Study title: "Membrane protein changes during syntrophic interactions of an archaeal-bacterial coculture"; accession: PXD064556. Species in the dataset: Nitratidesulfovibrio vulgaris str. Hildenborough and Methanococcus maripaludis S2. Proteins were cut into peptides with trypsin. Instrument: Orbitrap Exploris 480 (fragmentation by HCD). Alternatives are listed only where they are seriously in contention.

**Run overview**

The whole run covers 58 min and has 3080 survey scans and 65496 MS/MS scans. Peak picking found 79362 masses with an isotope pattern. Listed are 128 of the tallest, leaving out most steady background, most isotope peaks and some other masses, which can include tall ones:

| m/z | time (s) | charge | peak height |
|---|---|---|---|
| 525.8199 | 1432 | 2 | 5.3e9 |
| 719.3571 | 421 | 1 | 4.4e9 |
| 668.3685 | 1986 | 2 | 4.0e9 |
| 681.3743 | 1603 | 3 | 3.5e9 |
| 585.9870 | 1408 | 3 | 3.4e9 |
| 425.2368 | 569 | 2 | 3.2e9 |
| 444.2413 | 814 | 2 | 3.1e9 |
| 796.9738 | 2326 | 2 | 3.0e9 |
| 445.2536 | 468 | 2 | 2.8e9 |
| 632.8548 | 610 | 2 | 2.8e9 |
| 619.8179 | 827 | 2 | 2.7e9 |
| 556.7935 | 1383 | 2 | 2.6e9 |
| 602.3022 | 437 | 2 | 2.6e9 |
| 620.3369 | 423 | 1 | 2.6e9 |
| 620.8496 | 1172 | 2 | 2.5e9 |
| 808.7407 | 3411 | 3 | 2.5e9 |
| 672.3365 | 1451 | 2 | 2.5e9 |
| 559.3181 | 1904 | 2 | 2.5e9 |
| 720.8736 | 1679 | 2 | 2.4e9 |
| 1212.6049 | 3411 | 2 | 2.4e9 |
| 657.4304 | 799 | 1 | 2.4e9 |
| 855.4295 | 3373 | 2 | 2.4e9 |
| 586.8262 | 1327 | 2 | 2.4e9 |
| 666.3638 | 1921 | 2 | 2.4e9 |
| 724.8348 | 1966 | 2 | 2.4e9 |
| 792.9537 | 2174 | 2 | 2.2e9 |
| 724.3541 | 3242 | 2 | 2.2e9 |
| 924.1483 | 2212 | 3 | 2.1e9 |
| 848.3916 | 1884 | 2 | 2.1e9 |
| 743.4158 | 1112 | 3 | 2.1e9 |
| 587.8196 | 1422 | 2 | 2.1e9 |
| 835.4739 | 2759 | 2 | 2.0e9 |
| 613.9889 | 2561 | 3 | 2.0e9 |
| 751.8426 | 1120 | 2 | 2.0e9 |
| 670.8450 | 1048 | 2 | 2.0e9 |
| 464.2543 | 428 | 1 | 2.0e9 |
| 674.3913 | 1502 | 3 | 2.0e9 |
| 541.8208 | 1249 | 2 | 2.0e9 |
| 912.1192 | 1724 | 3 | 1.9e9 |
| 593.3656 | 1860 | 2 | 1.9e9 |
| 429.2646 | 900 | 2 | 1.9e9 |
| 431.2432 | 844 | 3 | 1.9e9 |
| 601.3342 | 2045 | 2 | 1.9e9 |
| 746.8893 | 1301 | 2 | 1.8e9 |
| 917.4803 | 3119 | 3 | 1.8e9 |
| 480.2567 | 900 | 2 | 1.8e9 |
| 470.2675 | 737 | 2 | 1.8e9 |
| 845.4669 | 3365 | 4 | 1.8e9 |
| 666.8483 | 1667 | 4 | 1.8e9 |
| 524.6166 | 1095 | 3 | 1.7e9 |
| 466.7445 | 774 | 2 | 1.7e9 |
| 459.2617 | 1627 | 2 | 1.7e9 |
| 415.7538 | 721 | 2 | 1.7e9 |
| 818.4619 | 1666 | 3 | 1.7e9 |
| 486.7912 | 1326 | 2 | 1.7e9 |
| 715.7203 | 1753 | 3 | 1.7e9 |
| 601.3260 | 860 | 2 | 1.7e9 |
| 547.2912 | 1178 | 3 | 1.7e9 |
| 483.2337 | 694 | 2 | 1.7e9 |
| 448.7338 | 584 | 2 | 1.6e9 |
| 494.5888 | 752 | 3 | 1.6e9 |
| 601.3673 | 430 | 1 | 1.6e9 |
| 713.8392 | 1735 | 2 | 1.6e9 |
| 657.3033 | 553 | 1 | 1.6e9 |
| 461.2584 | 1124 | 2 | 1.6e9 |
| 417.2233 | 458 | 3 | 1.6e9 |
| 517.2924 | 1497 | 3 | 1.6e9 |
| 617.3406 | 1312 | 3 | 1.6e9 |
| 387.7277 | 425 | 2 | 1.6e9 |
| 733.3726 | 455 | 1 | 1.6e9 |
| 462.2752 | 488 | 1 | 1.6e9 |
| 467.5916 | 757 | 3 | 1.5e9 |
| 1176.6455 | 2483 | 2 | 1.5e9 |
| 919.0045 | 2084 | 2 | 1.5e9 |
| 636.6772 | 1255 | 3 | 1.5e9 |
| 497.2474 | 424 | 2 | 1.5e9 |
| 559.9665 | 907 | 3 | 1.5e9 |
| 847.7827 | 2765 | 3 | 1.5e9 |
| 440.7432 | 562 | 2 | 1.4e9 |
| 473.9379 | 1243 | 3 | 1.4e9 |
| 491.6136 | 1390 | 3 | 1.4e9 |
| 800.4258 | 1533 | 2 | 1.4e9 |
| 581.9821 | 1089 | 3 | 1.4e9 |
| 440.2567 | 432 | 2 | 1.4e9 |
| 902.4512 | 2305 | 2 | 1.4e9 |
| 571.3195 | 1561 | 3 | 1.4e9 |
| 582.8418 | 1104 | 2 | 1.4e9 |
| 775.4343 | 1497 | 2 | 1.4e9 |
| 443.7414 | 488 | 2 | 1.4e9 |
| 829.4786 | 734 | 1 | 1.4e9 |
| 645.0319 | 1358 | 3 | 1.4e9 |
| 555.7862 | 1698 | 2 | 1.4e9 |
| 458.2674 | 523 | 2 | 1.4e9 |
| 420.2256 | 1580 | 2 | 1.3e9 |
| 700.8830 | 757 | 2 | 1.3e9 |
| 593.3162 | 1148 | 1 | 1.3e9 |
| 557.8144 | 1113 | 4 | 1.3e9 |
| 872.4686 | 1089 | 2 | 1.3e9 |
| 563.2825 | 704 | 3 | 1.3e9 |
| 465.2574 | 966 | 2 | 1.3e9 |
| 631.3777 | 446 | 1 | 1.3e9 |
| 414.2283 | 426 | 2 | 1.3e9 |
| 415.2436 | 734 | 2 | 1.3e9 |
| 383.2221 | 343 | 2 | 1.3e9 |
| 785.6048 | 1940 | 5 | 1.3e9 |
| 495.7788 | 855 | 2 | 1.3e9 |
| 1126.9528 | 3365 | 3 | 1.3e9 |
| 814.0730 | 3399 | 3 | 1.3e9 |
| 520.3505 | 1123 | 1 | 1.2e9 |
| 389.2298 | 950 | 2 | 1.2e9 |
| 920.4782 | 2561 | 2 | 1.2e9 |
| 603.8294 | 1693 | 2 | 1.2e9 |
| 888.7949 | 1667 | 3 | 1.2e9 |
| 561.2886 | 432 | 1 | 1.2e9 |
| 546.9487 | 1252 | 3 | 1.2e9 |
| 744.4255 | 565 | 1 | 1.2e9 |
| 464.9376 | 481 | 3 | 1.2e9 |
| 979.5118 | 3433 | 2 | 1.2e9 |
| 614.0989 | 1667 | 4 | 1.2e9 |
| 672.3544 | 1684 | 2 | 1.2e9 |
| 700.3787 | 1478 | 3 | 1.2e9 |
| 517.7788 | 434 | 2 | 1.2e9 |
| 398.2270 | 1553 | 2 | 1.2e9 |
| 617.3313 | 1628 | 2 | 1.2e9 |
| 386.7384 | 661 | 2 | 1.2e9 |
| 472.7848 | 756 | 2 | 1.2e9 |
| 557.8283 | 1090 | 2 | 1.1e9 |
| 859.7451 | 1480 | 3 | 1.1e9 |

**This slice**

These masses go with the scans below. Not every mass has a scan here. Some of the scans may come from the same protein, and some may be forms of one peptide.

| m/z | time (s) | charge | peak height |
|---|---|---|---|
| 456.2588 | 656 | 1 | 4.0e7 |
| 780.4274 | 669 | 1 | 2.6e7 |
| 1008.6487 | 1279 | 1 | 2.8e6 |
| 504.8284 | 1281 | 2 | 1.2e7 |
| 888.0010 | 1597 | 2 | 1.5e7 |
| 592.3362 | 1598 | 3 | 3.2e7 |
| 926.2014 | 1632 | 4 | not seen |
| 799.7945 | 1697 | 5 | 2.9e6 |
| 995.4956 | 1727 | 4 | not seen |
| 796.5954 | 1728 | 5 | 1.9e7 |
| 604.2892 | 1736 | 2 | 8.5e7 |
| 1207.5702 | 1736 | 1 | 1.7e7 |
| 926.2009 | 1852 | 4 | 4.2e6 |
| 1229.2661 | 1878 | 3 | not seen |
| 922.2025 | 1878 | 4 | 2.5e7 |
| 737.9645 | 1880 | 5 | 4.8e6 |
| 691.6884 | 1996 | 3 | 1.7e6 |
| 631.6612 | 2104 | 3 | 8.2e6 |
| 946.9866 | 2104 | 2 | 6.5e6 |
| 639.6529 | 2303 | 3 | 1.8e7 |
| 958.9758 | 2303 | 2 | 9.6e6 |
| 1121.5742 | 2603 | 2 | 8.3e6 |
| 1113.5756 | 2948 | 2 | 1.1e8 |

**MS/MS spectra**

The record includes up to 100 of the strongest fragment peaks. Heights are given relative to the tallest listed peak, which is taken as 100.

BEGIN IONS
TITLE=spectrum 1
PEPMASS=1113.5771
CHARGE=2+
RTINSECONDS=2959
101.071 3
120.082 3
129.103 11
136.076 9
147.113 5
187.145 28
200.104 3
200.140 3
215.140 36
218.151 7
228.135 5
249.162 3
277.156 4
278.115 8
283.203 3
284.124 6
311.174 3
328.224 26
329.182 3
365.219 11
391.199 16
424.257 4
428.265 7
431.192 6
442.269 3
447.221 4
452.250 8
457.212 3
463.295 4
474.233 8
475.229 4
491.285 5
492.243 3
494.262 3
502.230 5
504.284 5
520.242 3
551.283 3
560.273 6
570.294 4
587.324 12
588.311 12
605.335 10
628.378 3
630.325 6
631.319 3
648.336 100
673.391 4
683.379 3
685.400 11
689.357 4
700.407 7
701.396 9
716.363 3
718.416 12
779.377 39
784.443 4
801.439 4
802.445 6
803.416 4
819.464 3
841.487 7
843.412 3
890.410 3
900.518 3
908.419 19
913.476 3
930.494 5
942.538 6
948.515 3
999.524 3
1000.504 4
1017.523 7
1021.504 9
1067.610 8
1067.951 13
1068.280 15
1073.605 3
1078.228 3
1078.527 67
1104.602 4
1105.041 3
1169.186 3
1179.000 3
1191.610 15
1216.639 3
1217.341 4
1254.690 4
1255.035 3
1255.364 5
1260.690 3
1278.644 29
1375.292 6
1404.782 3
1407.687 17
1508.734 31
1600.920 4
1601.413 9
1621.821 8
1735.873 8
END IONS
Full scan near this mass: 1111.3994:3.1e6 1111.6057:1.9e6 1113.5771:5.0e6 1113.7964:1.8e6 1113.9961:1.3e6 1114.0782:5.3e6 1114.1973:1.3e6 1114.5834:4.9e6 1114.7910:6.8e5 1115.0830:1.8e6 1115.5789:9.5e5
Possible identities:
1) TILYNLTESIGLEMPGEFAK (0.99)
Ion assignments: 120.082 (imm F), 129.103 (y1-H2O), 136.076 (imm Y), 147.113 (y1), 187.145 (a2), 200.140 (y2-H2O), 215.140 (b2), 218.151 (y2), 228.135 (internal NL), 249.162 (internal LY-CO), 277.156 (internal LY), 278.115 (internal YN), 284.124 (internal PGE), 311.174 (internal NLT-H2O), 328.224 (b3), 329.182 (internal NLT), 365.219 (y3), 391.199 (internal LYN), 431.192 (internal PGEF), 463.295 (a4), 491.285 (b4), 492.243 (internal YNLT), 494.262 (y4), 502.230 (internal PGEFA), 504.284 (internal ILYN), 551.283 (y5), 587.324 (b5-H2O), 605.335 (b5), 630.325 (y6-H2O), 648.336 (y6), 700.407 (b6-H2O), 701.396 (b6-NH3), 718.416 (b6), 779.377 (y7), 802.445 (b7-NH3), 819.464 (b7), 890.410 (y8-H2O), 908.419 (y8), 930.494 (b8-H2O), 948.515 (b8), 1017.523 (b9-H2O), 1021.504 (y9), 1078.527 (y10), 1191.610 (y11), 1278.644 (y12), 1407.687 (y13), 1508.734 (y14), 1621.821 (y15), 1735.873 (y16)

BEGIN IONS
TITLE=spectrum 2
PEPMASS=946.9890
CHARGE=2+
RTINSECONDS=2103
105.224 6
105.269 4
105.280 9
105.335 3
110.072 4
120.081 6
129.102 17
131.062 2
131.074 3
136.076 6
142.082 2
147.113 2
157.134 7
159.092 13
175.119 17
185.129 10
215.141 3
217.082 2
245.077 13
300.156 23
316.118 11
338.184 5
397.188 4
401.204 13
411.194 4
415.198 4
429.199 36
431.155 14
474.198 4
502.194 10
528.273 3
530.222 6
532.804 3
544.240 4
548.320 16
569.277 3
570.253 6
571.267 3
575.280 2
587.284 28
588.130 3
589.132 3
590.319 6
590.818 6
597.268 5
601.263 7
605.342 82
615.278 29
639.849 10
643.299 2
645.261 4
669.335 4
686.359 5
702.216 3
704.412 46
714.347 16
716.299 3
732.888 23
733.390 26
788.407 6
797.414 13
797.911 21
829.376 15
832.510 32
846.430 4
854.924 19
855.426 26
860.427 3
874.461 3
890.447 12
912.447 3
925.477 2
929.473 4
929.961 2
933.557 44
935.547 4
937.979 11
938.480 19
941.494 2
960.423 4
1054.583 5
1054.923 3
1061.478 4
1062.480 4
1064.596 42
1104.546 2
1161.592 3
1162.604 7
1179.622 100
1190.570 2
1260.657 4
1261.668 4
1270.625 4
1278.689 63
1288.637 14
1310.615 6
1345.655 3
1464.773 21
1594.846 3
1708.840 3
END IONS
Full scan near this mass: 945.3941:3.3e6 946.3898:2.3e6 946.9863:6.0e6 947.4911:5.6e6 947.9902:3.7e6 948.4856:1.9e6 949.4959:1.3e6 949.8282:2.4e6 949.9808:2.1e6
Possible identities:
1) LADEWVDMTKVGPLYR (0.99)
Ion assignments: 136.076 (imm Y), 157.134 (a2), 159.092 (imm W), 175.119 (y1), 185.129 (b2), 217.082 (internal DE-CO), 245.077 (internal DE), 300.156 (b3), 338.184 (y2), 397.188 (internal EWV-H2O), 401.204 (a4), 411.194 (b4-H2O), 415.198 (internal EWV), 429.199 (b4), 431.155 (internal DEW), 502.194 (internal ADEW), 532.804 (y9 2+), 548.320 (y4), 587.284 (a5), 590.319 (y10 2+), 590.818 (y10 2+ isotope), 597.268 (b5-H2O), 605.342 (y5), 615.278 (b5), 639.849 (y11 2+), 704.412 (y6), 714.347 (b6), 732.888 (y12 2+), 733.390 (y12 2+ isotope), 788.407 (y13-H2O 2+), 797.414 (y13 2+), 797.911 (y13 2+ isotope), 829.376 (b7), 832.510 (y7), 854.924 (y14 2+), 855.426 (y14 2+ isotope), 890.447 (y15 2+), 933.557 (y8), 937.979 (prec-H2O 2+), 938.480 (prec-NH3 2+), 960.423 (b8), 1061.478 (b9), 1062.480 (b9 isotope), 1064.596 (y9), 1162.604 (y10-NH3), 1179.622 (y10), 1261.668 (y11-NH3), 1270.625 (b11-H2O), 1278.689 (y11), 1288.637 (b11), 1345.655 (b12), 1464.773 (y12), 1708.840 (y14)

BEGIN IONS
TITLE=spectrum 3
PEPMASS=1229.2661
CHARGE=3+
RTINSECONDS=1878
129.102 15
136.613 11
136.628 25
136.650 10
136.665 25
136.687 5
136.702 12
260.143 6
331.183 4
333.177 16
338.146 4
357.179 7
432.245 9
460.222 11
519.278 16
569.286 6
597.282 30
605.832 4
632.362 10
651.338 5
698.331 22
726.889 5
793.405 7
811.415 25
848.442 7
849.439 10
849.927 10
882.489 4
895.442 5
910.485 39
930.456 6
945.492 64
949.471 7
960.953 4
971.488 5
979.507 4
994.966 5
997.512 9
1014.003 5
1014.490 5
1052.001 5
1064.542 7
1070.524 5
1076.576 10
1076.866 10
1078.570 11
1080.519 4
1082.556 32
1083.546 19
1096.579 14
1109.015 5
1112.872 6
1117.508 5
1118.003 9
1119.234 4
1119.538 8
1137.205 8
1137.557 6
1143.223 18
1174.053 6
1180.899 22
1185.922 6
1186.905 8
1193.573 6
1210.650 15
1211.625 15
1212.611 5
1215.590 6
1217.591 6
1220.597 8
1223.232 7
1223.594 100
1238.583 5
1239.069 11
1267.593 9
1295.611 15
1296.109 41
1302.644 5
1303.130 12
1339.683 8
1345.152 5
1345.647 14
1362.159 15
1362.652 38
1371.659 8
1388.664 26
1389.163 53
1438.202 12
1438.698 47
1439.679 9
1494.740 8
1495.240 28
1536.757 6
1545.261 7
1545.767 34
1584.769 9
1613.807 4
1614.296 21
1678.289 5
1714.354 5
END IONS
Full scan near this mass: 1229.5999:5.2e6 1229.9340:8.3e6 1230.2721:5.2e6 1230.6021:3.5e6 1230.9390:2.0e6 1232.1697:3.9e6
Possible identities:
1) MKAEHTLVSVGFTEEEAENMLEKHPSELSVGEK (0.99)
Ion assignments: 129.102 (y1-H2O), 260.143 (b2), 331.183 (b3), 333.177 (y3), 338.146 (internal AEH), 432.245 (y4), 460.222 (b4), 519.278 (y5), 569.286 (a5), 597.282 (b5), 605.832 (y11 2+), 632.362 (y6), 698.331 (b6), 726.889 (y13 2+), 793.405 (b7-H2O), 811.415 (b7), 848.442 (y8), 849.439 (y15 2+), 882.489 (a8), 910.485 (b8), 930.456 (b17 2+), 945.492 (y9), 949.471 (y17 2+), 979.507 (b9-H2O), 994.966 (b18 2+), 997.512 (b9), 1014.003 (y18 2+), 1052.001 (b19 2+), 1064.542 (y10-H2O), 1078.570 (b10-H2O), 1082.556 (y10), 1096.579 (b10), 1109.015 (b20-NH3 2+), 1117.508 (b20 2+), 1118.003 (b20 2+ isotope), 1174.053 (b21 2+), 1193.573 (y21 2+), 1210.650 (y11), 1223.594 (prec-NH3 3+), 1238.583 (b22 2+), 1295.611 (y23 2+), 1296.109 (y23 2+ isotope), 1302.644 (b23 2+), 1339.683 (y12), 1345.152 (y24 2+), 1345.647 (y24 2+ isotope), 1362.159 (b24-H2O 2+), 1362.652 (b24-NH3 2+), 1388.664 (y25 2+), 1389.163 (y25 2+ isotope), 1438.202 (y26 2+), 1494.740 (y27 2+), 1495.240 (y27 2+ isotope), 1536.757 (y28-NH3 2+), 1545.261 (y28 2+), 1613.807 (y29 2+), 1678.289 (y30 2+)

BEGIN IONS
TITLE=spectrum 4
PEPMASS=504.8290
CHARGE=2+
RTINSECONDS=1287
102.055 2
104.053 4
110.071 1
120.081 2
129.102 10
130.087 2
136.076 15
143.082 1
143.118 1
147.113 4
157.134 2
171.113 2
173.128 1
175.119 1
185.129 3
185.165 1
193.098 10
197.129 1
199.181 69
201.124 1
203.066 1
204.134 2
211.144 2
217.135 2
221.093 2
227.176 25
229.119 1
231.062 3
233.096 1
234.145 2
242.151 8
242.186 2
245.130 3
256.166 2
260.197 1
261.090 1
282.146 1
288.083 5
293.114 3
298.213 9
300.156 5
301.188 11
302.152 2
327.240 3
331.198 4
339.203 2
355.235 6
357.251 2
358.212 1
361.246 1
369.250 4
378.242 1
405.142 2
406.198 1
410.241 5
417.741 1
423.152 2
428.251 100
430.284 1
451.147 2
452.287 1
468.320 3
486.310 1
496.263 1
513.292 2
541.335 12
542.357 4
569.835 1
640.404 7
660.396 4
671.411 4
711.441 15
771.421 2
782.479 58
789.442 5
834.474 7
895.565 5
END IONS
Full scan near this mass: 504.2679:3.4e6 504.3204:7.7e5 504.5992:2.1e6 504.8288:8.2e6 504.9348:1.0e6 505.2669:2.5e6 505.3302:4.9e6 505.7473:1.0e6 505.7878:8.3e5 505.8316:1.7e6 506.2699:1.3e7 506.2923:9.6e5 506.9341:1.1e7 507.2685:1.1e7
Possible identities:
1) IIAAVIPPSK (0.99)
Ion assignments: 129.102 (y1-H2O), 130.087 (y1-NH3), 143.082 (internal AA), 143.118 (internal AV-CO), 147.113 (y1), 157.134 (internal IA-CO), 171.113 (internal AV), 185.129 (internal IA), 199.181 (a2), 211.144 (internal IP), 227.176 (b2), 234.145 (y2), 242.151 (internal AAV), 256.166 (internal IAA), 282.146 (internal PPS), 298.213 (b3), 331.198 (y3), 355.235 (internal IAAV), 369.250 (b4), 410.241 (y4-H2O), 428.251 (y4), 468.320 (b5), 541.335 (y5), 640.404 (y6), 711.441 (y7), 782.479 (y8), 895.565 (y9)

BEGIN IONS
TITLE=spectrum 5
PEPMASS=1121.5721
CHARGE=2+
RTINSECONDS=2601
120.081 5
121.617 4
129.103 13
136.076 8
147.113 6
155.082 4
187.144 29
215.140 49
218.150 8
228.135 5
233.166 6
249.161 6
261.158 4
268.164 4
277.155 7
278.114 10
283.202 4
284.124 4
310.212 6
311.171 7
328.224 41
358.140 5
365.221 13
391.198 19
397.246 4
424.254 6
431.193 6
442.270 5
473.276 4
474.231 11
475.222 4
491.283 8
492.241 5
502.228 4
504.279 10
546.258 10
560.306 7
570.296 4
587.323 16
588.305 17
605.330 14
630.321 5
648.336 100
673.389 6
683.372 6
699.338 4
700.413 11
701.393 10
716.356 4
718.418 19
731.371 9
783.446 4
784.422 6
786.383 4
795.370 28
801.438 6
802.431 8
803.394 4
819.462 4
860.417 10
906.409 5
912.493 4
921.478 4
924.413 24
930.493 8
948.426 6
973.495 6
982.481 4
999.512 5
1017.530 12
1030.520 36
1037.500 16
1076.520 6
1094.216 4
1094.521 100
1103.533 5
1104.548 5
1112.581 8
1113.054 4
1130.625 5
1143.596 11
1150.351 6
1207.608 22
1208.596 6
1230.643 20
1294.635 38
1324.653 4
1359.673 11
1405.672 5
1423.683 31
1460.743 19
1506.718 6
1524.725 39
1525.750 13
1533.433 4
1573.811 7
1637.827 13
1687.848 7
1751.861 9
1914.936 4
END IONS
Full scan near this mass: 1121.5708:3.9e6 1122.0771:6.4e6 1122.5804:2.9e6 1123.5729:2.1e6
Compared with scan 1, this peptide measures about 15.99 Da heavier. Recurring here: scan 1's b4, b5, b6, b7, y1, y2, y3 and y6. Shifted by that mass: scan 1's y7 to 795.370, y8 to 924.413, y9 to 1037.500, y10 to 1094.521, y11 to 1207.608.
Possible identities:
1) TILYNLTESIGLEM[+15.9949]PGEFAK (0.99)
Ion assignments: 120.081 (imm F), 129.103 (y1-H2O), 136.076 (imm Y), 147.113 (y1), 155.082 (internal PG), 187.144 (a2), 215.140 (b2), 218.150 (y2), 228.135 (internal NL), 249.161 (internal LY-CO), 277.155 (internal LY), 278.114 (internal YN), 284.124 (internal PGE), 310.212 (b3-H2O), 328.224 (b3), 365.221 (y3), 391.198 (internal LYN), 431.193 (internal PGEF), 473.276 (b4-H2O), 491.283 (b4), 502.228 (internal PGEFA), 504.279 (internal ILYN), 587.323 (b5-H2O), 588.305 (b5-NH3), 605.330 (b5), 630.321 (y6-H2O), 648.336 (y6), 700.413 (b6-H2O), 701.393 (b6-NH3), 718.418 (b6), 731.371 (y7-CH4SO), 795.370 (y7), 802.431 (b7-NH3), 819.462 (b7), 860.417 (y8-CH4SO), 906.409 (y8-H2O), 924.413 (y8), 930.493 (b8-H2O), 973.495 (y9-CH4SO), 1017.530 (b9-H2O), 1030.520 (y10-CH4SO), 1037.500 (y9), 1076.520 (y10-H2O), 1094.521 (y10), 1112.581 (prec-H2O 2+), 1113.054 (prec-NH3 2+), 1130.625 (b10-H2O), 1207.608 (y11), 1230.643 (y12-CH4SO), 1294.635 (y12), 1405.672 (y13-H2O), 1423.683 (y13), 1506.718 (y14-H2O), 1524.725 (y14), 1573.811 (y15-CH4SO), 1637.827 (y15), 1687.848 (y16-CH4SO), 1751.861 (y16), 1914.936 (y17)

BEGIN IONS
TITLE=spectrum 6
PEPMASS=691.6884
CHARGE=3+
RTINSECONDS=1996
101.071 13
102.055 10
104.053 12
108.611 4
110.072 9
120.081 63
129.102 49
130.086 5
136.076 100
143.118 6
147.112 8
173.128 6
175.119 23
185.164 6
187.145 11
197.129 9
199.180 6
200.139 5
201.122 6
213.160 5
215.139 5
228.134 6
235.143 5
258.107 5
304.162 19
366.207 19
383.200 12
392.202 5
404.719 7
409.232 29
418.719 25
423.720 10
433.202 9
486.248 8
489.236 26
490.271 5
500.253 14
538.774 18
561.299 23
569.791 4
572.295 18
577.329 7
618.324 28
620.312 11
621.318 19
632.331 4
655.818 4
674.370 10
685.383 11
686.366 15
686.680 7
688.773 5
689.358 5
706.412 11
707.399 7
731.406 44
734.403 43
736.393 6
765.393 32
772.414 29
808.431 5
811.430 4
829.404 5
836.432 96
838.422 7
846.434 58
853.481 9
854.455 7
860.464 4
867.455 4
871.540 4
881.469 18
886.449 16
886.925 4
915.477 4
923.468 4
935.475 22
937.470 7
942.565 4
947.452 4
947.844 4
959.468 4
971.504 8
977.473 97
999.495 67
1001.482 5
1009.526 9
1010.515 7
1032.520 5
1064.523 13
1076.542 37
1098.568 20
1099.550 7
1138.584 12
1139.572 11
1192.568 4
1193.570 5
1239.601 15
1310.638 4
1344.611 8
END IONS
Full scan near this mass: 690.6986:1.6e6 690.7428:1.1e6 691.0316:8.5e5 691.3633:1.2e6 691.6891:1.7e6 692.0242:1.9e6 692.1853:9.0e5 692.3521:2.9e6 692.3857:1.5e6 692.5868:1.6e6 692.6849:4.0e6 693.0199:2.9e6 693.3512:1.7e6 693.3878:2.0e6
Possible identities:
1) RYIGMLFQEYSLYPHR (0.99)
Ion assignments: 101.071 (imm Q), 102.055 (imm E), 104.053 (imm M), 110.072 (imm H), 120.081 (imm F), 136.076 (imm Y), 175.119 (y1), 392.202 (y3-NH3), 409.232 (y3), 490.271 (b4), 569.791 (b9 2+), 572.295 (y4), 621.318 (b5), 685.383 (y5), 706.412 (a6), 734.403 (b6), 772.414 (y6), 853.481 (a7), 881.469 (b7), 935.475 (y7), 1009.526 (b8), 1064.523 (y8), 1138.584 (b9), 1192.568 (y9), 1193.570 (y9 isotope)

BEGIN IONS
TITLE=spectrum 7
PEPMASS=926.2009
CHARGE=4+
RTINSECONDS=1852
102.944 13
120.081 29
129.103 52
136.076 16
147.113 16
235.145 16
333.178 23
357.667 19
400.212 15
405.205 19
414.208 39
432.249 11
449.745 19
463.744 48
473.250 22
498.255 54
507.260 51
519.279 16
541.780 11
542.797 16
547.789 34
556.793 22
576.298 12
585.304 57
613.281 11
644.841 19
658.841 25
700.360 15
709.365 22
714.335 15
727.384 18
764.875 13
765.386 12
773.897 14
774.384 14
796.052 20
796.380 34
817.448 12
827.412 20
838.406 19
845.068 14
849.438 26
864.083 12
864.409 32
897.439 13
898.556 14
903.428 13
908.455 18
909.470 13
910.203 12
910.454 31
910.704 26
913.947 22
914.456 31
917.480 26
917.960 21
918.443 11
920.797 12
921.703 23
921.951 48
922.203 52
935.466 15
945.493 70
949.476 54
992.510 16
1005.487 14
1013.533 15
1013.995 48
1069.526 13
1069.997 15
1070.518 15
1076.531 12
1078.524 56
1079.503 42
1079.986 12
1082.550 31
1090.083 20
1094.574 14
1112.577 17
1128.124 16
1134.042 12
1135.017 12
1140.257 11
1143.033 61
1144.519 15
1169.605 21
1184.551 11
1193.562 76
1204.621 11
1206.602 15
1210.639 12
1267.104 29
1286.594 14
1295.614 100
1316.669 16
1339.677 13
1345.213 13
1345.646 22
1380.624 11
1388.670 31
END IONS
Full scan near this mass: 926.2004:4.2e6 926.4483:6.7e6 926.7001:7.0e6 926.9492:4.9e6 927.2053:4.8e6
Against scan 3, the neutral mass is about 16.00 Da heavier. The peaks in common include that scan's y11, y12, y15 2+, y17 2+, y18 2+, y21 2+, y23 2+ and y25 2+. Moved by the same mass: scan 3's b5 to 613.281, b6 to 714.335, b7 to 827.412, b10 to 1112.577.
Possible identities:
1) M[+15.9949]KAEHTLVSVGFTEEEAENMLEKHPSELSVGEK (0.99)
Ion assignments: 120.081 (imm F), 129.103 (y1-H2O), 147.113 (y1), 333.178 (y3), 357.667 (b6 2+), 405.205 (b7-H2O 2+), 414.208 (b7 2+), 432.249 (y4), 463.744 (b8 2+), 473.250 (y9 2+), 498.255 (b9-H2O 2+), 507.260 (b9 2+), 519.279 (y5), 541.780 (y10 2+), 547.789 (b10-H2O 2+), 556.793 (b10 2+), 576.298 (b11-H2O 2+), 585.304 (b11 2+), 613.281 (b5), 658.841 (b12 2+), 700.360 (b13-H2O 2+), 709.365 (b13 2+), 714.335 (b6), 764.875 (b14-H2O 2+), 773.897 (b14 2+), 796.052 (y21 3+), 796.380 (y21 3+ isotope), 827.412 (b7), 838.406 (b15 2+), 845.068 (y22 3+), 849.438 (y15 2+), 864.083 (y23 3+), 908.455 (b8-H2O), 910.203 (prec-CH4SO 4+), 910.454 (prec-CH4SO 4+ isotope), 910.704 (prec-CH4SO 4+ 2nd isotope), 913.947 (y16 2+), 914.456 (y16 2+ isotope), 921.703 (prec-H2O 4+), 921.951 (prec-NH3 4+), 922.203 (prec-NH3 4+ isotope), 945.493 (y9), 949.476 (y17 2+), 1005.487 (y18-NH3 2+), 1013.995 (y18 2+), 1069.526 (y19-H2O 2+), 1069.997 (y19-NH3 2+), 1078.524 (y19 2+), 1082.550 (y10), 1094.574 (b10-H2O), 1112.577 (b10), 1134.042 (y20-H2O 2+), 1143.033 (y20 2+), 1169.605 (b11), 1184.551 (y21-H2O 2+), 1193.562 (y21 2+), 1210.639 (y11), 1267.104 (y22 2+), 1286.594 (y23-H2O 2+), 1295.614 (y23 2+), 1316.669 (b12), 1339.677 (y12), 1388.670 (y25 2+)

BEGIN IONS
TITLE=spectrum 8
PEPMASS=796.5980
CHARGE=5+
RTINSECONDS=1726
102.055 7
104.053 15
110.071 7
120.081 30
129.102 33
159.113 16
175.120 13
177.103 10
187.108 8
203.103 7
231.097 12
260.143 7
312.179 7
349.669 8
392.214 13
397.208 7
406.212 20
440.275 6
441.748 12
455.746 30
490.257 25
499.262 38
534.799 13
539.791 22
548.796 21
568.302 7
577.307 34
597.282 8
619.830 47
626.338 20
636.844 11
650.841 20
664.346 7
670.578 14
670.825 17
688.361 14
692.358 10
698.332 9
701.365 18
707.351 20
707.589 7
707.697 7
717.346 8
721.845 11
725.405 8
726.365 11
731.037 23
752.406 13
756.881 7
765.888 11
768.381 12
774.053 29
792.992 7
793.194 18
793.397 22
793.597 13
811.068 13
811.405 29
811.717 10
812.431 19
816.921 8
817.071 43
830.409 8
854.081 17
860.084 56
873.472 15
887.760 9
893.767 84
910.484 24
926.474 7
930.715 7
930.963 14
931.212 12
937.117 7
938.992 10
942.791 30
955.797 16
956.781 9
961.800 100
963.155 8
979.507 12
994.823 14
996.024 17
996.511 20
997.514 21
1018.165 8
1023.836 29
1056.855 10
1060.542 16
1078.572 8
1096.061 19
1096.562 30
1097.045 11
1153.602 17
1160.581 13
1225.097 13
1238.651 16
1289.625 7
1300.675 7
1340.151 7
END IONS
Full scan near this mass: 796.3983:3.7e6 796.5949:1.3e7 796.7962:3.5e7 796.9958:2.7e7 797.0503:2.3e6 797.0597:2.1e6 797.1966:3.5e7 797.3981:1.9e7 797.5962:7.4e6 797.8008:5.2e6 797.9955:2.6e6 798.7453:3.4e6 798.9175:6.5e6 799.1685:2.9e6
Relative to scan 3, this peptide measures about 293.18 Da heavier. Recurring here: scan 3's b2, b5, b6, b7, b8 and b9. Moved by the same mass, divided by the ion's charge: that scan's y4 to 725.405 (y6 here), y9 to 1238.651 (y11 here), y11 2+ to 752.406 (y13 2+ here), y13 2+ to 873.472 (y15 2+ here), y15 2+ to 996.024 (y17 2+ here).
Possible identities:
1) MKAEHTLVSVGFTEEEAENMLEKHPSELSVGEKHR (0.99)
Ion assignments: 102.055 (imm E), 104.053 (imm M), 110.071 (imm H), 120.081 (imm F), 159.113 (internal VS-CO), 175.120 (y1), 187.108 (internal VS), 203.103 (internal TE-CO), 231.097 (internal TE), 260.143 (b2), 312.179 (y2), 349.669 (b6 2+), 397.208 (b7-H2O 2+), 406.212 (b7 2+), 440.275 (y3), 455.746 (b8 2+), 490.257 (b9-H2O 2+), 499.262 (b9 2+), 539.791 (b10-H2O 2+), 548.796 (b10 2+), 568.302 (b11-H2O 2+), 577.307 (b11 2+), 597.282 (b5), 619.830 (y11 2+), 626.338 (y5), 650.841 (b12 2+), 664.346 (y17 3+), 688.361 (y12 2+), 692.358 (b13-H2O 2+), 698.332 (b6), 701.365 (b13 2+), 707.351 (y18 3+), 725.405 (y6), 731.037 (y19 3+), 752.406 (y13 2+), 756.881 (b14-H2O 2+), 765.888 (b14 2+), 774.053 (y20 3+), 792.992 (prec-H2O 5+), 793.194 (prec-NH3 5+), 793.397 (b7-H2O), 811.405 (b7), 812.431 (y7), 816.921 (y14 2+), 817.071 (y21 3+), 830.409 (b15 2+), 860.084 (y22 3+), 873.472 (y15 2+), 893.767 (y23 3+), 910.484 (b8), 938.992 (y16 2+), 942.791 (y24 3+), 961.800 (y25 3+), 979.507 (b9-H2O), 994.823 (y26 3+), 996.024 (y17 2+), 997.514 (b9), 1023.836 (y27 3+), 1056.855 (y28 3+), 1060.542 (y18 2+), 1078.572 (b10-H2O), 1096.061 (y19 2+), 1096.562 (y19 2+ isotope), 1153.602 (b11), 1160.581 (y20 2+), 1225.097 (y21 2+), 1238.651 (y11), 1289.625 (y22 2+), 1300.675 (b12), 1340.151 (y23 2+)

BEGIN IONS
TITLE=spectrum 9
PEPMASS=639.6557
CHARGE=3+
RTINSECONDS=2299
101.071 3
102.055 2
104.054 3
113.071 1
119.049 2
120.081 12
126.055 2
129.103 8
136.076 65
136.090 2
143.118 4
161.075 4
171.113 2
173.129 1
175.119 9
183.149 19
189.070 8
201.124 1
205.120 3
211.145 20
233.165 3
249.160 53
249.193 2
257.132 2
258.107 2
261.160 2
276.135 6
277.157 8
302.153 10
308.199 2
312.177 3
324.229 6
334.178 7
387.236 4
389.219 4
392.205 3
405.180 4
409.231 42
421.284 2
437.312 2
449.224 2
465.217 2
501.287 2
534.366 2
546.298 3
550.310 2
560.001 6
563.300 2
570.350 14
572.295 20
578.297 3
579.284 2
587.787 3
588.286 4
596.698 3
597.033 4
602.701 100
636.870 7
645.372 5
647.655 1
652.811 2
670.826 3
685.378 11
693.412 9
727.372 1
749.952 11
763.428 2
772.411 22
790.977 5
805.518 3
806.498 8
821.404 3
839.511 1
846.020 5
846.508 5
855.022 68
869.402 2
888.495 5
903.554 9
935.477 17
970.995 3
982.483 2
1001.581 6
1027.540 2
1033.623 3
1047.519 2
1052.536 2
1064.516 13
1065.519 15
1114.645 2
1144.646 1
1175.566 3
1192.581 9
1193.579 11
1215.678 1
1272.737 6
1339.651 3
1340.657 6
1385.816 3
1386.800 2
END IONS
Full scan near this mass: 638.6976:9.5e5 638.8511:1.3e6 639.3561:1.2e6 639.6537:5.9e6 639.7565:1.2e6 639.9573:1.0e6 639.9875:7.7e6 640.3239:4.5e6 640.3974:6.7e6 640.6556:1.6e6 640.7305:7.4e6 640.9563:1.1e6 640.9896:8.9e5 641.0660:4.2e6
Against scan 6, the neutral mass is about 156.10 Da lighter. Shared peaks include that scan's y1, y3, y4, y5, y6, y7, y8 and y9. Moved by the same mass: scan 6's b4 to 334.178 (b3 here), b5 to 465.217 (b4 here), b6 to 578.297 (b5 here), b9 to 982.483 (b8 here).
Possible identities:
1) YIGMLFQEYSLYPHR (0.99)
Ion assignments: 101.071 (imm Q), 102.055 (imm E), 104.054 (imm M), 120.081 (imm F), 136.076 (imm Y), 175.119 (y1), 205.120 (y3 2+), 249.160 (a2), 277.157 (b2), 302.153 (internal IGM), 312.177 (y2), 334.178 (b3), 389.219 (internal LFQ), 392.205 (y3-NH3), 405.180 (internal FQE), 409.231 (y3), 449.224 (internal GMLF), 465.217 (b4), 550.310 (a5), 572.295 (y4), 578.297 (b5), 587.787 (y9-H2O 2+), 588.286 (y9-NH3 2+), 685.378 (y5), 772.411 (y6), 935.477 (y7), 982.483 (b8), 1064.516 (y8), 1065.519 (y8 isotope), 1192.581 (y9), 1193.579 (y9 isotope), 1339.651 (y10)
Further peaks fit a co-eluting peptide: IPPLILGTILDKVNERK, charge 3, m/z 640.40; its peaks: 211.145 (b2), 308.199 (b3), 421.284 (b4), 534.366 (b5), 546.298 (y4), 645.372 (y5), 805.518 (b8), 888.495 (y7), 1001.581 (y8), 1272.737 (y11), 1385.816 (y12)

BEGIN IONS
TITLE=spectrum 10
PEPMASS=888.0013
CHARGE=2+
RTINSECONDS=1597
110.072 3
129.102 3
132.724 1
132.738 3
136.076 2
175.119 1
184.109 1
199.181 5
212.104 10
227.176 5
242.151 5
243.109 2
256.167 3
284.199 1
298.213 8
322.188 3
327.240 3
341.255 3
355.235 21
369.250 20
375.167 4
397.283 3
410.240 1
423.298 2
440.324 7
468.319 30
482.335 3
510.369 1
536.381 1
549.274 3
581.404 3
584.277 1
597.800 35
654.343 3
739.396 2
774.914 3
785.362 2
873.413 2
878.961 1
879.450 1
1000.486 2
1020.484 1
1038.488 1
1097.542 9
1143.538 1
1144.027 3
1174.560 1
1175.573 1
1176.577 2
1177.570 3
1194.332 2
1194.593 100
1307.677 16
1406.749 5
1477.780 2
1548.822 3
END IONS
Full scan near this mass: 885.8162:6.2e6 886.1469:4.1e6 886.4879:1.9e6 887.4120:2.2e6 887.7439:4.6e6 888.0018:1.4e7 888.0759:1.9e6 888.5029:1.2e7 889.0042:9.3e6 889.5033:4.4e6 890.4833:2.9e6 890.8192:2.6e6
Compared with scan 4, the neutral mass is about 766.34 Da heavier. Shared peaks include scan 4's b2, b3, b4 and b5. Shifted by that mass: scan 4's y2 to 1000.486 (y8 here), y3 to 1097.542 (y9 here), y4 to 1194.593 (y10 here), y5 to 1307.677 (y11 here), y6 to 1406.749 (y12 here).
Possible identities:
1) IIAAVIPPSKGNYEFR (0.99)
Ion assignments: 136.076 (imm Y), 175.119 (y1), 199.181 (a2), 227.176 (b2), 242.151 (internal AAV), 256.167 (internal IAA), 284.199 (internal AVI), 298.213 (b3), 322.188 (y2), 341.255 (a4), 355.235 (internal IAAV), 369.250 (b4), 410.240 (internal PPSK), 440.324 (a5), 468.319 (b5), 549.274 (y9 2+), 581.404 (b6), 597.800 (y10 2+), 654.343 (y11 2+), 739.396 (y13 2+), 774.914 (y14 2+), 785.362 (y6), 1000.486 (y8), 1097.542 (y9), 1176.577 (y10-H2O), 1177.570 (y10-NH3), 1194.593 (y10), 1307.677 (y11), 1406.749 (y12), 1477.780 (y13), 1548.822 (y14)

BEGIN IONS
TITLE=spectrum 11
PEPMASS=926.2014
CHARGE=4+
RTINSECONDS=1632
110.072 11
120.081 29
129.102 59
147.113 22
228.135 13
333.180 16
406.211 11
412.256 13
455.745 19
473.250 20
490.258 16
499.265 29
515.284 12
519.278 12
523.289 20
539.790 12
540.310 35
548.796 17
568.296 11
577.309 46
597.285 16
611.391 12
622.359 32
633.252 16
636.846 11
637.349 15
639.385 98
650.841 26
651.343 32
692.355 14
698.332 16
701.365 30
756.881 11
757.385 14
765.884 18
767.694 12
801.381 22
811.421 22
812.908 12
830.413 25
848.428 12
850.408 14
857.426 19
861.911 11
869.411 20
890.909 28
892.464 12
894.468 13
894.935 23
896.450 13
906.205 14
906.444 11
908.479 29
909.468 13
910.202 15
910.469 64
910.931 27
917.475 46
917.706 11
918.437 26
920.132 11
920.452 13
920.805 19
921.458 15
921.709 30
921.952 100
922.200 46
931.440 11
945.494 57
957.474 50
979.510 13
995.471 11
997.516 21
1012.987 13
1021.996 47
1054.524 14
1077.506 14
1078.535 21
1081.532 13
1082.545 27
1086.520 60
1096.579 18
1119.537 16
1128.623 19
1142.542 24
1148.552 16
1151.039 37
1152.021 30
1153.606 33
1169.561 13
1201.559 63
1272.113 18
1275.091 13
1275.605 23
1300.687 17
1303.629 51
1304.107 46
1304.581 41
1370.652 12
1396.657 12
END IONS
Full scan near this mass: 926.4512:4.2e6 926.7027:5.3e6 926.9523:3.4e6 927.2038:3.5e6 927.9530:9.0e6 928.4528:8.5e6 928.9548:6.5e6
Same precursor as scan 7, but 4 min earlier. A modification may sit on another residue here, which would move the fragments between the two sites. The peaks in common include scan 7's y1, y3, y5, y9, y9 2+ and y10.
Possible identities:
1) MKAEHTLVSVGFTEEEAENM[+15.9949]LEKHPSELSVGEK (0.99)
Ion assignments: 110.072 (imm H), 120.081 (imm F), 129.102 (y1-H2O), 147.113 (y1), 333.180 (y3), 406.211 (b7 2+), 455.745 (b8 2+), 473.250 (y9 2+), 490.258 (b9-H2O 2+), 499.265 (b9 2+), 519.278 (y5), 539.790 (b10-H2O 2+), 548.796 (b10 2+), 568.296 (b11-H2O 2+), 577.309 (b11 2+), 597.285 (b5), 650.841 (b12 2+), 651.343 (b12 2+ isotope), 692.355 (b13-H2O 2+), 698.332 (b6), 701.365 (b13 2+), 756.881 (b14-H2O 2+), 757.385 (b14-NH3 2+), 765.884 (b14 2+), 767.694 (y20 3+), 801.381 (y21 3+), 811.421 (b7), 830.413 (b15 2+), 848.428 (y8), 850.408 (y22 3+), 857.426 (y15 2+), 869.411 (y23 3+), 892.464 (b8-H2O), 894.935 (b16 2+), 910.202 (prec-CH4SO 4+), 910.469 (b8), 921.458 (b17-H2O 2+), 921.709 (prec-H2O 4+), 921.952 (y16 2+), 931.440 (y25 3+), 945.494 (y9), 957.474 (y17 2+), 979.510 (b9-H2O), 997.516 (b9), 1012.987 (y18-H2O 2+), 1021.996 (y18 2+), 1077.506 (y19-H2O 2+), 1081.532 (y29 3+), 1082.545 (y10), 1086.520 (y19 2+), 1096.579 (b10), 1151.039 (y20 2+), 1153.606 (b11), 1169.561 (y21-CH4SO 2+), 1201.559 (y21 2+), 1275.091 (y22 2+), 1300.687 (b12), 1370.652 (b24-NH3 2+), 1396.657 (y25 2+)

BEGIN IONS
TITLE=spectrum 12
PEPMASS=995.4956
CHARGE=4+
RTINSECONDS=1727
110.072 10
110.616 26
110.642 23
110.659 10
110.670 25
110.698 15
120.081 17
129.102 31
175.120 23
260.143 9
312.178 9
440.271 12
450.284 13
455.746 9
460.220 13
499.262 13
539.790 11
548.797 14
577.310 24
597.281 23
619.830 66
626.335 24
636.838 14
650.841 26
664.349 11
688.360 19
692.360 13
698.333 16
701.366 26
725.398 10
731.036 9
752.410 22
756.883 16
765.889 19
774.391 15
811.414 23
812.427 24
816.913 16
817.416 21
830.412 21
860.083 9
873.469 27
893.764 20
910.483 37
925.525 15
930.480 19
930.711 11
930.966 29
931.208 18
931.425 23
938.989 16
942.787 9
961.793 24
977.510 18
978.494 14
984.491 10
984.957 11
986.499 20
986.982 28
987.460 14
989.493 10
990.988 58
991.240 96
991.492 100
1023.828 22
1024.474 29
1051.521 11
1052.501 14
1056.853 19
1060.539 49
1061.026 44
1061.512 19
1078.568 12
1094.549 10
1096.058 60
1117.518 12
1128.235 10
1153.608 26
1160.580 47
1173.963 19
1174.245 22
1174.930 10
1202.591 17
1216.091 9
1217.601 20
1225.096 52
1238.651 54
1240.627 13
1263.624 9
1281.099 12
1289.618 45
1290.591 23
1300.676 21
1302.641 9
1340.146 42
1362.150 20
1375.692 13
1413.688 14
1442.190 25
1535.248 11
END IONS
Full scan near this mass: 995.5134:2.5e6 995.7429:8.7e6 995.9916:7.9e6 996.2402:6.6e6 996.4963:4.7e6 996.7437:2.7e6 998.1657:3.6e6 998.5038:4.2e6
Same neutral mass as scan 8, at another charge and at about the same time. The peaks in common include scan 8's y22 2+, y22 3+, y23 2+, y23 3+, y24 3+, y25 3+, y27 3+ and y28 3+.
Possible identities:
1) MKAEHTLVSVGFTEEEAENMLEKHPSELSVGEKHR (0.99)
Ion assignments: 110.072 (imm H), 120.081 (imm F), 175.120 (y1), 260.143 (b2), 312.178 (y2), 440.271 (y3), 455.746 (b8 2+), 460.220 (b4), 499.262 (b9 2+), 539.790 (b10-H2O 2+), 548.797 (b10 2+), 577.310 (b11 2+), 597.281 (b5), 619.830 (y11 2+), 626.335 (y5), 650.841 (b12 2+), 664.349 (y17 3+), 688.360 (y12 2+), 692.360 (b13-H2O 2+), 698.333 (b6), 701.366 (b13 2+), 725.398 (y6), 731.036 (y19 3+), 752.410 (y13 2+), 756.883 (b14-H2O 2+), 765.889 (b14 2+), 811.414 (b7), 812.427 (y7), 830.412 (b15 2+), 860.083 (y22 3+), 873.469 (y15 2+), 893.764 (y23 3+), 910.483 (b8), 925.525 (y8), 930.480 (y16-NH3 2+), 930.711 (y33 4+), 930.966 (y33 4+ isotope), 938.989 (y16 2+), 942.787 (y24 3+), 961.793 (y25 3+), 990.988 (prec-H2O 4+), 991.240 (prec-NH3 4+), 991.492 (prec-NH3 4+ isotope), 1023.828 (y27 3+), 1051.521 (y18-H2O 2+), 1056.853 (y28 3+), 1060.539 (y18 2+), 1078.568 (b10-H2O), 1094.549 (y29 3+), 1096.058 (y19 2+), 1117.518 (b20 2+), 1128.235 (y30 3+), 1153.608 (b11), 1160.580 (y20 2+), 1216.091 (y21-H2O 2+), 1225.096 (y21 2+), 1238.651 (y11), 1240.627 (y33 3+), 1281.099 (y22-NH3 2+), 1289.618 (y22 2+), 1300.676 (b12), 1302.641 (b23 2+), 1340.146 (y23 2+), 1362.150 (b24-H2O 2+), 1375.692 (y12), 1413.688 (y24 2+), 1442.190 (y25 2+), 1535.248 (y27 2+)

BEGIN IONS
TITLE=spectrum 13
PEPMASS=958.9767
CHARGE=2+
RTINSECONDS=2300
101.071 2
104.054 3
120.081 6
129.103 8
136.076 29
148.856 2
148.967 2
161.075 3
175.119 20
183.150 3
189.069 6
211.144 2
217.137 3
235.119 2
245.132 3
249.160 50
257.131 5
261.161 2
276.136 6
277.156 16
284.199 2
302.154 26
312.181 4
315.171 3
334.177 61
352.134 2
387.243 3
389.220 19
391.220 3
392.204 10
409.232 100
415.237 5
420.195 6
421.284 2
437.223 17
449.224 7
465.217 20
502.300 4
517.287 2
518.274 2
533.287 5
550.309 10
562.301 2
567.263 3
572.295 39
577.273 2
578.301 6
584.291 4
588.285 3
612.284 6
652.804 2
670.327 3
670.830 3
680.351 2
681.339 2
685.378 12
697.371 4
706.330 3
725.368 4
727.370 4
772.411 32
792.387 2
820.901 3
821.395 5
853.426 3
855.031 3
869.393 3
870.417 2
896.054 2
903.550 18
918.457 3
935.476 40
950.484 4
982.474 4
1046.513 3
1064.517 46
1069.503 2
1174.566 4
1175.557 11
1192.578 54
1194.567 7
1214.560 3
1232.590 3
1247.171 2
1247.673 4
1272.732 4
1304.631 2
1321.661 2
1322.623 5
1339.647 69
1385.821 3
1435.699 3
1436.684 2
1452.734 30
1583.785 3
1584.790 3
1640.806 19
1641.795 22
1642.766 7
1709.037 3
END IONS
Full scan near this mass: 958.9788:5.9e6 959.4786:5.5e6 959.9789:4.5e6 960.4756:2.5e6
The same neutral mass as scan 9, at another charge and at about the same time. Recurring here: that scan's y3, y4, y5, y6, y7, y8, y9 and y10.
Possible identities:
1) YIGMLFQEYSLYPHR (0.99)
Ion assignments: 101.071 (imm Q), 104.054 (imm M), 120.081 (imm F), 136.076 (imm Y), 161.075 (internal GM-CO), 175.119 (y1), 189.069 (internal GM), 217.137 (internal ML-CO), 235.119 (internal PH), 245.132 (internal ML), 249.160 (a2), 261.161 (internal LF), 276.136 (internal FQ), 277.156 (b2), 302.154 (internal IGM), 312.181 (y2), 334.177 (b3), 389.220 (internal LFQ), 391.220 (y3-H2O), 392.204 (y3-NH3), 409.232 (y3), 415.237 (internal IGML), 437.223 (a4), 449.224 (internal GMLF), 465.217 (b4), 550.309 (a5), 572.295 (y4), 578.301 (b5), 588.285 (y9-NH3 2+), 670.327 (y10 2+), 670.830 (y10 2+ isotope), 685.378 (y5), 697.371 (a6), 725.368 (b6), 772.411 (y6), 792.387 (y12 2+), 820.901 (y13 2+), 853.426 (b7), 918.457 (y7-NH3), 935.476 (y7), 982.474 (b8), 1046.513 (y8-H2O), 1064.517 (y8), 1174.566 (y9-H2O), 1175.557 (y9-NH3), 1192.578 (y9), 1214.560 (b10-H2O), 1322.623 (y10-NH3), 1339.647 (y10), 1435.699 (y11-NH3), 1452.734 (y11), 1583.785 (y12), 1584.790 (y12 isotope), 1640.806 (y13)

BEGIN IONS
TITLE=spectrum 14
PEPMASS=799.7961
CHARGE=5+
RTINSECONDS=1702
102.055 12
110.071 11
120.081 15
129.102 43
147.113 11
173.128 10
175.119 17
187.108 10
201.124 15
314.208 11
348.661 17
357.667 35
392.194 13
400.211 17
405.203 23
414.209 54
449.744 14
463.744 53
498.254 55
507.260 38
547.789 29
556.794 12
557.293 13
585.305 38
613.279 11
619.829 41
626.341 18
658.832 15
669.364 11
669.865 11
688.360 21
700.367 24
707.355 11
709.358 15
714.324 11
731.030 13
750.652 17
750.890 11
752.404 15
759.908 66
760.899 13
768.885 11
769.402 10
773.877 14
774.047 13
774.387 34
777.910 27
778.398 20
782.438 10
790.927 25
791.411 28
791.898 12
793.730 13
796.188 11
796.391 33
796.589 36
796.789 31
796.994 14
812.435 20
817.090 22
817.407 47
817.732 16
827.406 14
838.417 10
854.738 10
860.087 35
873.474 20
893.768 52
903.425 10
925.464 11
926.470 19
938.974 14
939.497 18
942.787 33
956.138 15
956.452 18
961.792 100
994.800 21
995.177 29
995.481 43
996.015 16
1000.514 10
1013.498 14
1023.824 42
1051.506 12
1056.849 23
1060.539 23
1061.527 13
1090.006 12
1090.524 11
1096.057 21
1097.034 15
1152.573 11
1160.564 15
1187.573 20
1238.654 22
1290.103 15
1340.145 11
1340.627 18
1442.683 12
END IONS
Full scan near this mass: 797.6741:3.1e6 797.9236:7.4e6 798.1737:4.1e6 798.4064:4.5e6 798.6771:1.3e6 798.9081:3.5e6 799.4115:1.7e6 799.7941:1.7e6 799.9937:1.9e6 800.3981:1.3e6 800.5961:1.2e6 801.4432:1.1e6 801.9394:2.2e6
Against scan 8, the neutral mass is about 15.99 Da heavier. The peaks in common include that scan's y22 3+, y23 2+, y23 3+, y24 3+, y25 3+, y26 3+, y27 3+ and y28 3+. Moved by the same mass, divided by the ion's charge: scan 8's b5 to 613.279, b6 to 714.324, b6 2+ to 357.667, b7 to 827.406, b7 2+ to 414.209.
Possible identities:
1) M[+15.9949]KAEHTLVSVGFTEEEAENMLEKHPSELSVGEKHR (0.99)
Ion assignments: 102.055 (imm E), 110.071 (imm H), 120.081 (imm F), 173.128 (internal LS-CO), 175.119 (y1), 187.108 (internal VS), 201.124 (internal LS), 314.208 (internal TLV), 348.661 (b6-H2O 2+), 357.667 (b6 2+), 405.203 (b7-H2O 2+), 414.209 (b7 2+), 463.744 (b8 2+), 498.254 (b9-H2O 2+), 507.260 (b9 2+), 547.789 (b10-H2O 2+), 556.794 (b10 2+), 557.293 (b10 2+ isotope), 585.305 (b11 2+), 613.279 (b5), 619.829 (y11 2+), 626.341 (y5), 658.832 (b12 2+), 688.360 (y12 2+), 700.367 (b13-H2O 2+), 707.355 (y18 3+), 709.358 (b13 2+), 714.324 (b6), 731.030 (y19 3+), 752.404 (y13 2+), 773.877 (b14 2+), 774.047 (y20 3+), 774.387 (y20 3+ isotope), 796.188 (prec-H2O 5+), 796.391 (prec-NH3 5+), 796.589 (prec-NH3 5+ isotope), 796.789 (prec-NH3 5+ 2nd isotope), 796.994 (prec-NH3 5+ 3rd isotope), 812.435 (y7), 827.406 (b7), 838.417 (b15 2+), 860.087 (y22 3+), 873.474 (y15 2+), 893.768 (y23 3+), 926.470 (b8), 938.974 (y16 2+), 942.787 (y24 3+), 961.792 (y25 3+), 994.800 (y26 3+), 995.481 (b9-H2O), 996.015 (y17 2+), 1013.498 (b9), 1023.824 (y27 3+), 1051.506 (y18-H2O 2+), 1056.849 (y28 3+), 1060.539 (y18 2+), 1096.057 (y19 2+), 1152.573 (b11-NH3), 1160.564 (y20 2+), 1238.654 (y11), 1340.145 (y23 2+)

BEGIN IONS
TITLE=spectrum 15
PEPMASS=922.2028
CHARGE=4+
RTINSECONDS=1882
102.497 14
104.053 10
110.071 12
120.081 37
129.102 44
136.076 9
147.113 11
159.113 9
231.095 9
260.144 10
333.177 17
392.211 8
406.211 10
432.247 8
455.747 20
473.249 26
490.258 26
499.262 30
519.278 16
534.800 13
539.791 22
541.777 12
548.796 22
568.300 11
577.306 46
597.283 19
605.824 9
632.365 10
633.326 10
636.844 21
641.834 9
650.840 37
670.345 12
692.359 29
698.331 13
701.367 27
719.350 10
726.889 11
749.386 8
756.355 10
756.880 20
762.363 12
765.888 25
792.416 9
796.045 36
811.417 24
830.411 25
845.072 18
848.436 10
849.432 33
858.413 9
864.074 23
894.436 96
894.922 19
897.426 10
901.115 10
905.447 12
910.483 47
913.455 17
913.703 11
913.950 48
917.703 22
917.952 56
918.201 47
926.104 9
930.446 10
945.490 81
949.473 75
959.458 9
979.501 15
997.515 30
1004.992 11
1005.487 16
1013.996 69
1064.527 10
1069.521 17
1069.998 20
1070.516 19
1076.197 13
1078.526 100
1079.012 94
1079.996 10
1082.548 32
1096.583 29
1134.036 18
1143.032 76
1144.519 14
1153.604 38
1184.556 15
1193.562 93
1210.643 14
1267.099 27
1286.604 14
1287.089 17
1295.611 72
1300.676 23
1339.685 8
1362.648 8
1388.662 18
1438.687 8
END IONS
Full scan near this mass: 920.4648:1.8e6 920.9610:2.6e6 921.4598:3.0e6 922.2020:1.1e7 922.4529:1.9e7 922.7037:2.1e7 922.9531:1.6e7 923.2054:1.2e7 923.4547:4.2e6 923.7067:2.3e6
The same neutral mass as scan 3, at another charge and at about the same time. The peaks in common include that scan's y12, y13 2+, y15 2+, y17 2+, y18 2+, y21 2+, y23 2+ and y25 2+.
Possible identities:
1) MKAEHTLVSVGFTEEEAENMLEKHPSELSVGEK (0.99)
Ion assignments: 104.053 (imm M), 110.071 (imm H), 120.081 (imm F), 129.102 (y1-H2O), 147.113 (y1), 260.144 (b2), 333.177 (y3), 406.211 (b7 2+), 432.247 (y4), 455.747 (b8 2+), 473.249 (y9 2+), 490.258 (b9-H2O 2+), 499.262 (b9 2+), 519.278 (y5), 539.791 (b10-H2O 2+), 541.777 (y10 2+), 548.796 (b10 2+), 568.300 (b11-H2O 2+), 577.306 (b11 2+), 597.283 (b5), 605.824 (y11 2+), 632.365 (y6), 633.326 (y17 3+), 641.834 (b12-H2O 2+), 650.840 (b12 2+), 670.345 (y12 2+), 692.359 (b13-H2O 2+), 698.331 (b6), 701.367 (b13 2+), 719.350 (y19 3+), 726.889 (y13 2+), 756.880 (b14-H2O 2+), 762.363 (y20 3+), 765.888 (b14 2+), 792.416 (y14 2+), 796.045 (y21 3+), 811.417 (b7), 830.411 (b15 2+), 845.072 (y22 3+), 848.436 (y8), 849.432 (y15 2+), 864.074 (y23 3+), 894.922 (b16 2+), 905.447 (y16-NH3 2+), 910.483 (b8), 913.950 (y16 2+), 917.703 (prec-H2O 4+), 917.952 (prec-NH3 4+), 918.201 (prec-NH3 4+ isotope), 926.104 (y25 3+), 930.446 (b17 2+), 945.490 (y9), 949.473 (y17 2+), 979.501 (b9-H2O), 997.515 (b9), 1004.992 (y18-H2O 2+), 1005.487 (y18-NH3 2+), 1013.996 (y18 2+), 1064.527 (y10-H2O), 1069.521 (y19-H2O 2+), 1069.998 (y19-NH3 2+), 1076.197 (y29 3+), 1078.526 (y19 2+), 1082.548 (y10), 1096.583 (b10), 1134.036 (y20-H2O 2+), 1143.032 (y20 2+), 1153.604 (b11), 1184.556 (y21-H2O 2+), 1193.562 (y21 2+), 1210.643 (y11), 1267.099 (y22 2+), 1286.604 (y23-H2O 2+), 1287.089 (y23-NH3 2+), 1295.611 (y23 2+), 1300.676 (b12), 1339.685 (y12), 1362.648 (b24-NH3 2+), 1388.662 (y25 2+)

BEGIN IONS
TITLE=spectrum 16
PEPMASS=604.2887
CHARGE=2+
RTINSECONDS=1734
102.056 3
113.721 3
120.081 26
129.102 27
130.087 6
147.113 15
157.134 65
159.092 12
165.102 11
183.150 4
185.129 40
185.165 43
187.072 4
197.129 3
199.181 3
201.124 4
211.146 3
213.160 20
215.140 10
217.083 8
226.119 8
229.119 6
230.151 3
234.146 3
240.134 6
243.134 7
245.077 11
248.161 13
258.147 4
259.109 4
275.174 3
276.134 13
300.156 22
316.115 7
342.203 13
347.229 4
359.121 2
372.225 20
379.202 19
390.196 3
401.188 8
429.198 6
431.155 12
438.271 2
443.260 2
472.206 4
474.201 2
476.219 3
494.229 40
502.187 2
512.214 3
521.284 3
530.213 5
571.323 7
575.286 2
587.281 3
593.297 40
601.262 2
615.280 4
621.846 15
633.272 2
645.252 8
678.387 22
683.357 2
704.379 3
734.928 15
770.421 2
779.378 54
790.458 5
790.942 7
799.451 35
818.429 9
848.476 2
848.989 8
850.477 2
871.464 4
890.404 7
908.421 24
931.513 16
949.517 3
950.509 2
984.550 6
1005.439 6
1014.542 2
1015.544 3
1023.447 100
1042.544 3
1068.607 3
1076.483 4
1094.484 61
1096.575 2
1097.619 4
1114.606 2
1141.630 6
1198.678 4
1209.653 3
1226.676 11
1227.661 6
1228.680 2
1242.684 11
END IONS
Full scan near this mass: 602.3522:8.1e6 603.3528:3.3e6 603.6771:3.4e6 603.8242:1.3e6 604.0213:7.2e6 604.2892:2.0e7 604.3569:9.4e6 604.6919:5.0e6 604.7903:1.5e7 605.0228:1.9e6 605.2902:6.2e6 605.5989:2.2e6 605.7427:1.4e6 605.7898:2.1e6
Against scan 2, this peptide measures about 685.40 Da lighter. Shared peaks include scan 2's b2, b3, b4 and b5. Moved by the same mass: that scan's y7 to 147.113 (y1 here), y8 to 248.161 (y2 here), y9 to 379.202 (y3 here), y10 to 494.229 (y4 here), y11 to 593.297 (y5 here).
Possible identities:
1) LADEWVDMTK (0.99)
Ion assignments: 102.056 (imm E), 129.102 (y1-H2O), 130.087 (y1-NH3), 147.113 (y1), 157.134 (a2), 159.092 (imm W), 185.129 (b2), 187.072 (internal AD), 217.083 (internal DE-CO), 230.151 (y2-H2O), 245.077 (internal DE), 248.161 (y2), 300.156 (b3), 316.115 (internal ADE), 379.202 (y3), 390.196 (y6 2+), 429.198 (b4), 431.155 (internal DEW), 476.219 (y4-H2O), 494.229 (y4), 575.286 (y5-H2O), 587.281 (a5), 593.297 (y5), 615.280 (b5), 779.378 (y6), 890.404 (y7-H2O), 908.421 (y7), 1005.439 (y8-H2O), 1023.447 (y8), 1076.483 (y9-H2O), 1094.484 (y9)
Further peaks fit a co-eluting peptide: IVEIITGVIRGESAPQK, charge 3, m/z 604.02; its peaks: 213.160 (b2), 275.174 (y2), 342.203 (b3), 372.225 (y3), 443.260 (y4), 1141.630 (y11), 1242.684 (y12)

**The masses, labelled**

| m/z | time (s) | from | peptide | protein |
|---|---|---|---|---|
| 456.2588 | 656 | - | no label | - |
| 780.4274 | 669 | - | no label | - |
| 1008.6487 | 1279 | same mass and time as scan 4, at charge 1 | IIAAVIPPSK | atwA |
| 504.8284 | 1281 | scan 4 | IIAAVIPPSK | atwA |
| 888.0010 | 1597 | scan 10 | IIAAVIPPSKGNYEFR | atwA |
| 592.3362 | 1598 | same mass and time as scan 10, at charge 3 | IIAAVIPPSKGNYEFR | atwA |
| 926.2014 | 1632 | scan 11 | MKAEHTLVSVGFTEEEAENM[+15.9949]LEKHPSELSVGEK | atwA |
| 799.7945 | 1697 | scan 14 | M[+15.9949]KAEHTLVSVGFTEEEAENMLEKHPSELSVGEKHR | atwA |
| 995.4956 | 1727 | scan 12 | MKAEHTLVSVGFTEEEAENMLEKHPSELSVGEKHR | atwA |
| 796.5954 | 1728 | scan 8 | MKAEHTLVSVGFTEEEAENMLEKHPSELSVGEKHR | atwA |
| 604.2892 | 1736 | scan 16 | LADEWVDMTK | atwA |
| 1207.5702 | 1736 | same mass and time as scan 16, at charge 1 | LADEWVDMTK | atwA |
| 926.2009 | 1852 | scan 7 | M[+15.9949]KAEHTLVSVGFTEEEAENMLEKHPSELSVGEK | atwA |
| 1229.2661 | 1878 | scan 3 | MKAEHTLVSVGFTEEEAENMLEKHPSELSVGEK | atwA |
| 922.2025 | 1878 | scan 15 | MKAEHTLVSVGFTEEEAENMLEKHPSELSVGEK | atwA |
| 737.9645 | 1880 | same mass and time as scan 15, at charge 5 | MKAEHTLVSVGFTEEEAENMLEKHPSELSVGEK | atwA |
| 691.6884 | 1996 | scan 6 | RYIGMLFQEYSLYPHR | atwA |
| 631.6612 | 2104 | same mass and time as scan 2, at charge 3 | LADEWVDMTKVGPLYR | atwA |
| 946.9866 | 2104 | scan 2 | LADEWVDMTKVGPLYR | atwA |
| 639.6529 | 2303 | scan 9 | YIGMLFQEYSLYPHR | atwA |
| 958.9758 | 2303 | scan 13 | YIGMLFQEYSLYPHR | atwA |
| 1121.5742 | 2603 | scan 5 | TILYNLTESIGLEM[+15.9949]PGEFAK | atwA |
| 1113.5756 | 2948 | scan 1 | TILYNLTESIGLEMPGEFAK | atwA |

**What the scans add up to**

- Scans 1, 2, 3, 4, 5, 6, 7, 8, 9, 10, 11, 12, 13, 14, 15 and 16: 9 peptides of Methyl coenzyme M reductase, component A2 (atwA, Q6LZK7). These scans cover residues 330-361 and 366-436 of its 531 residues.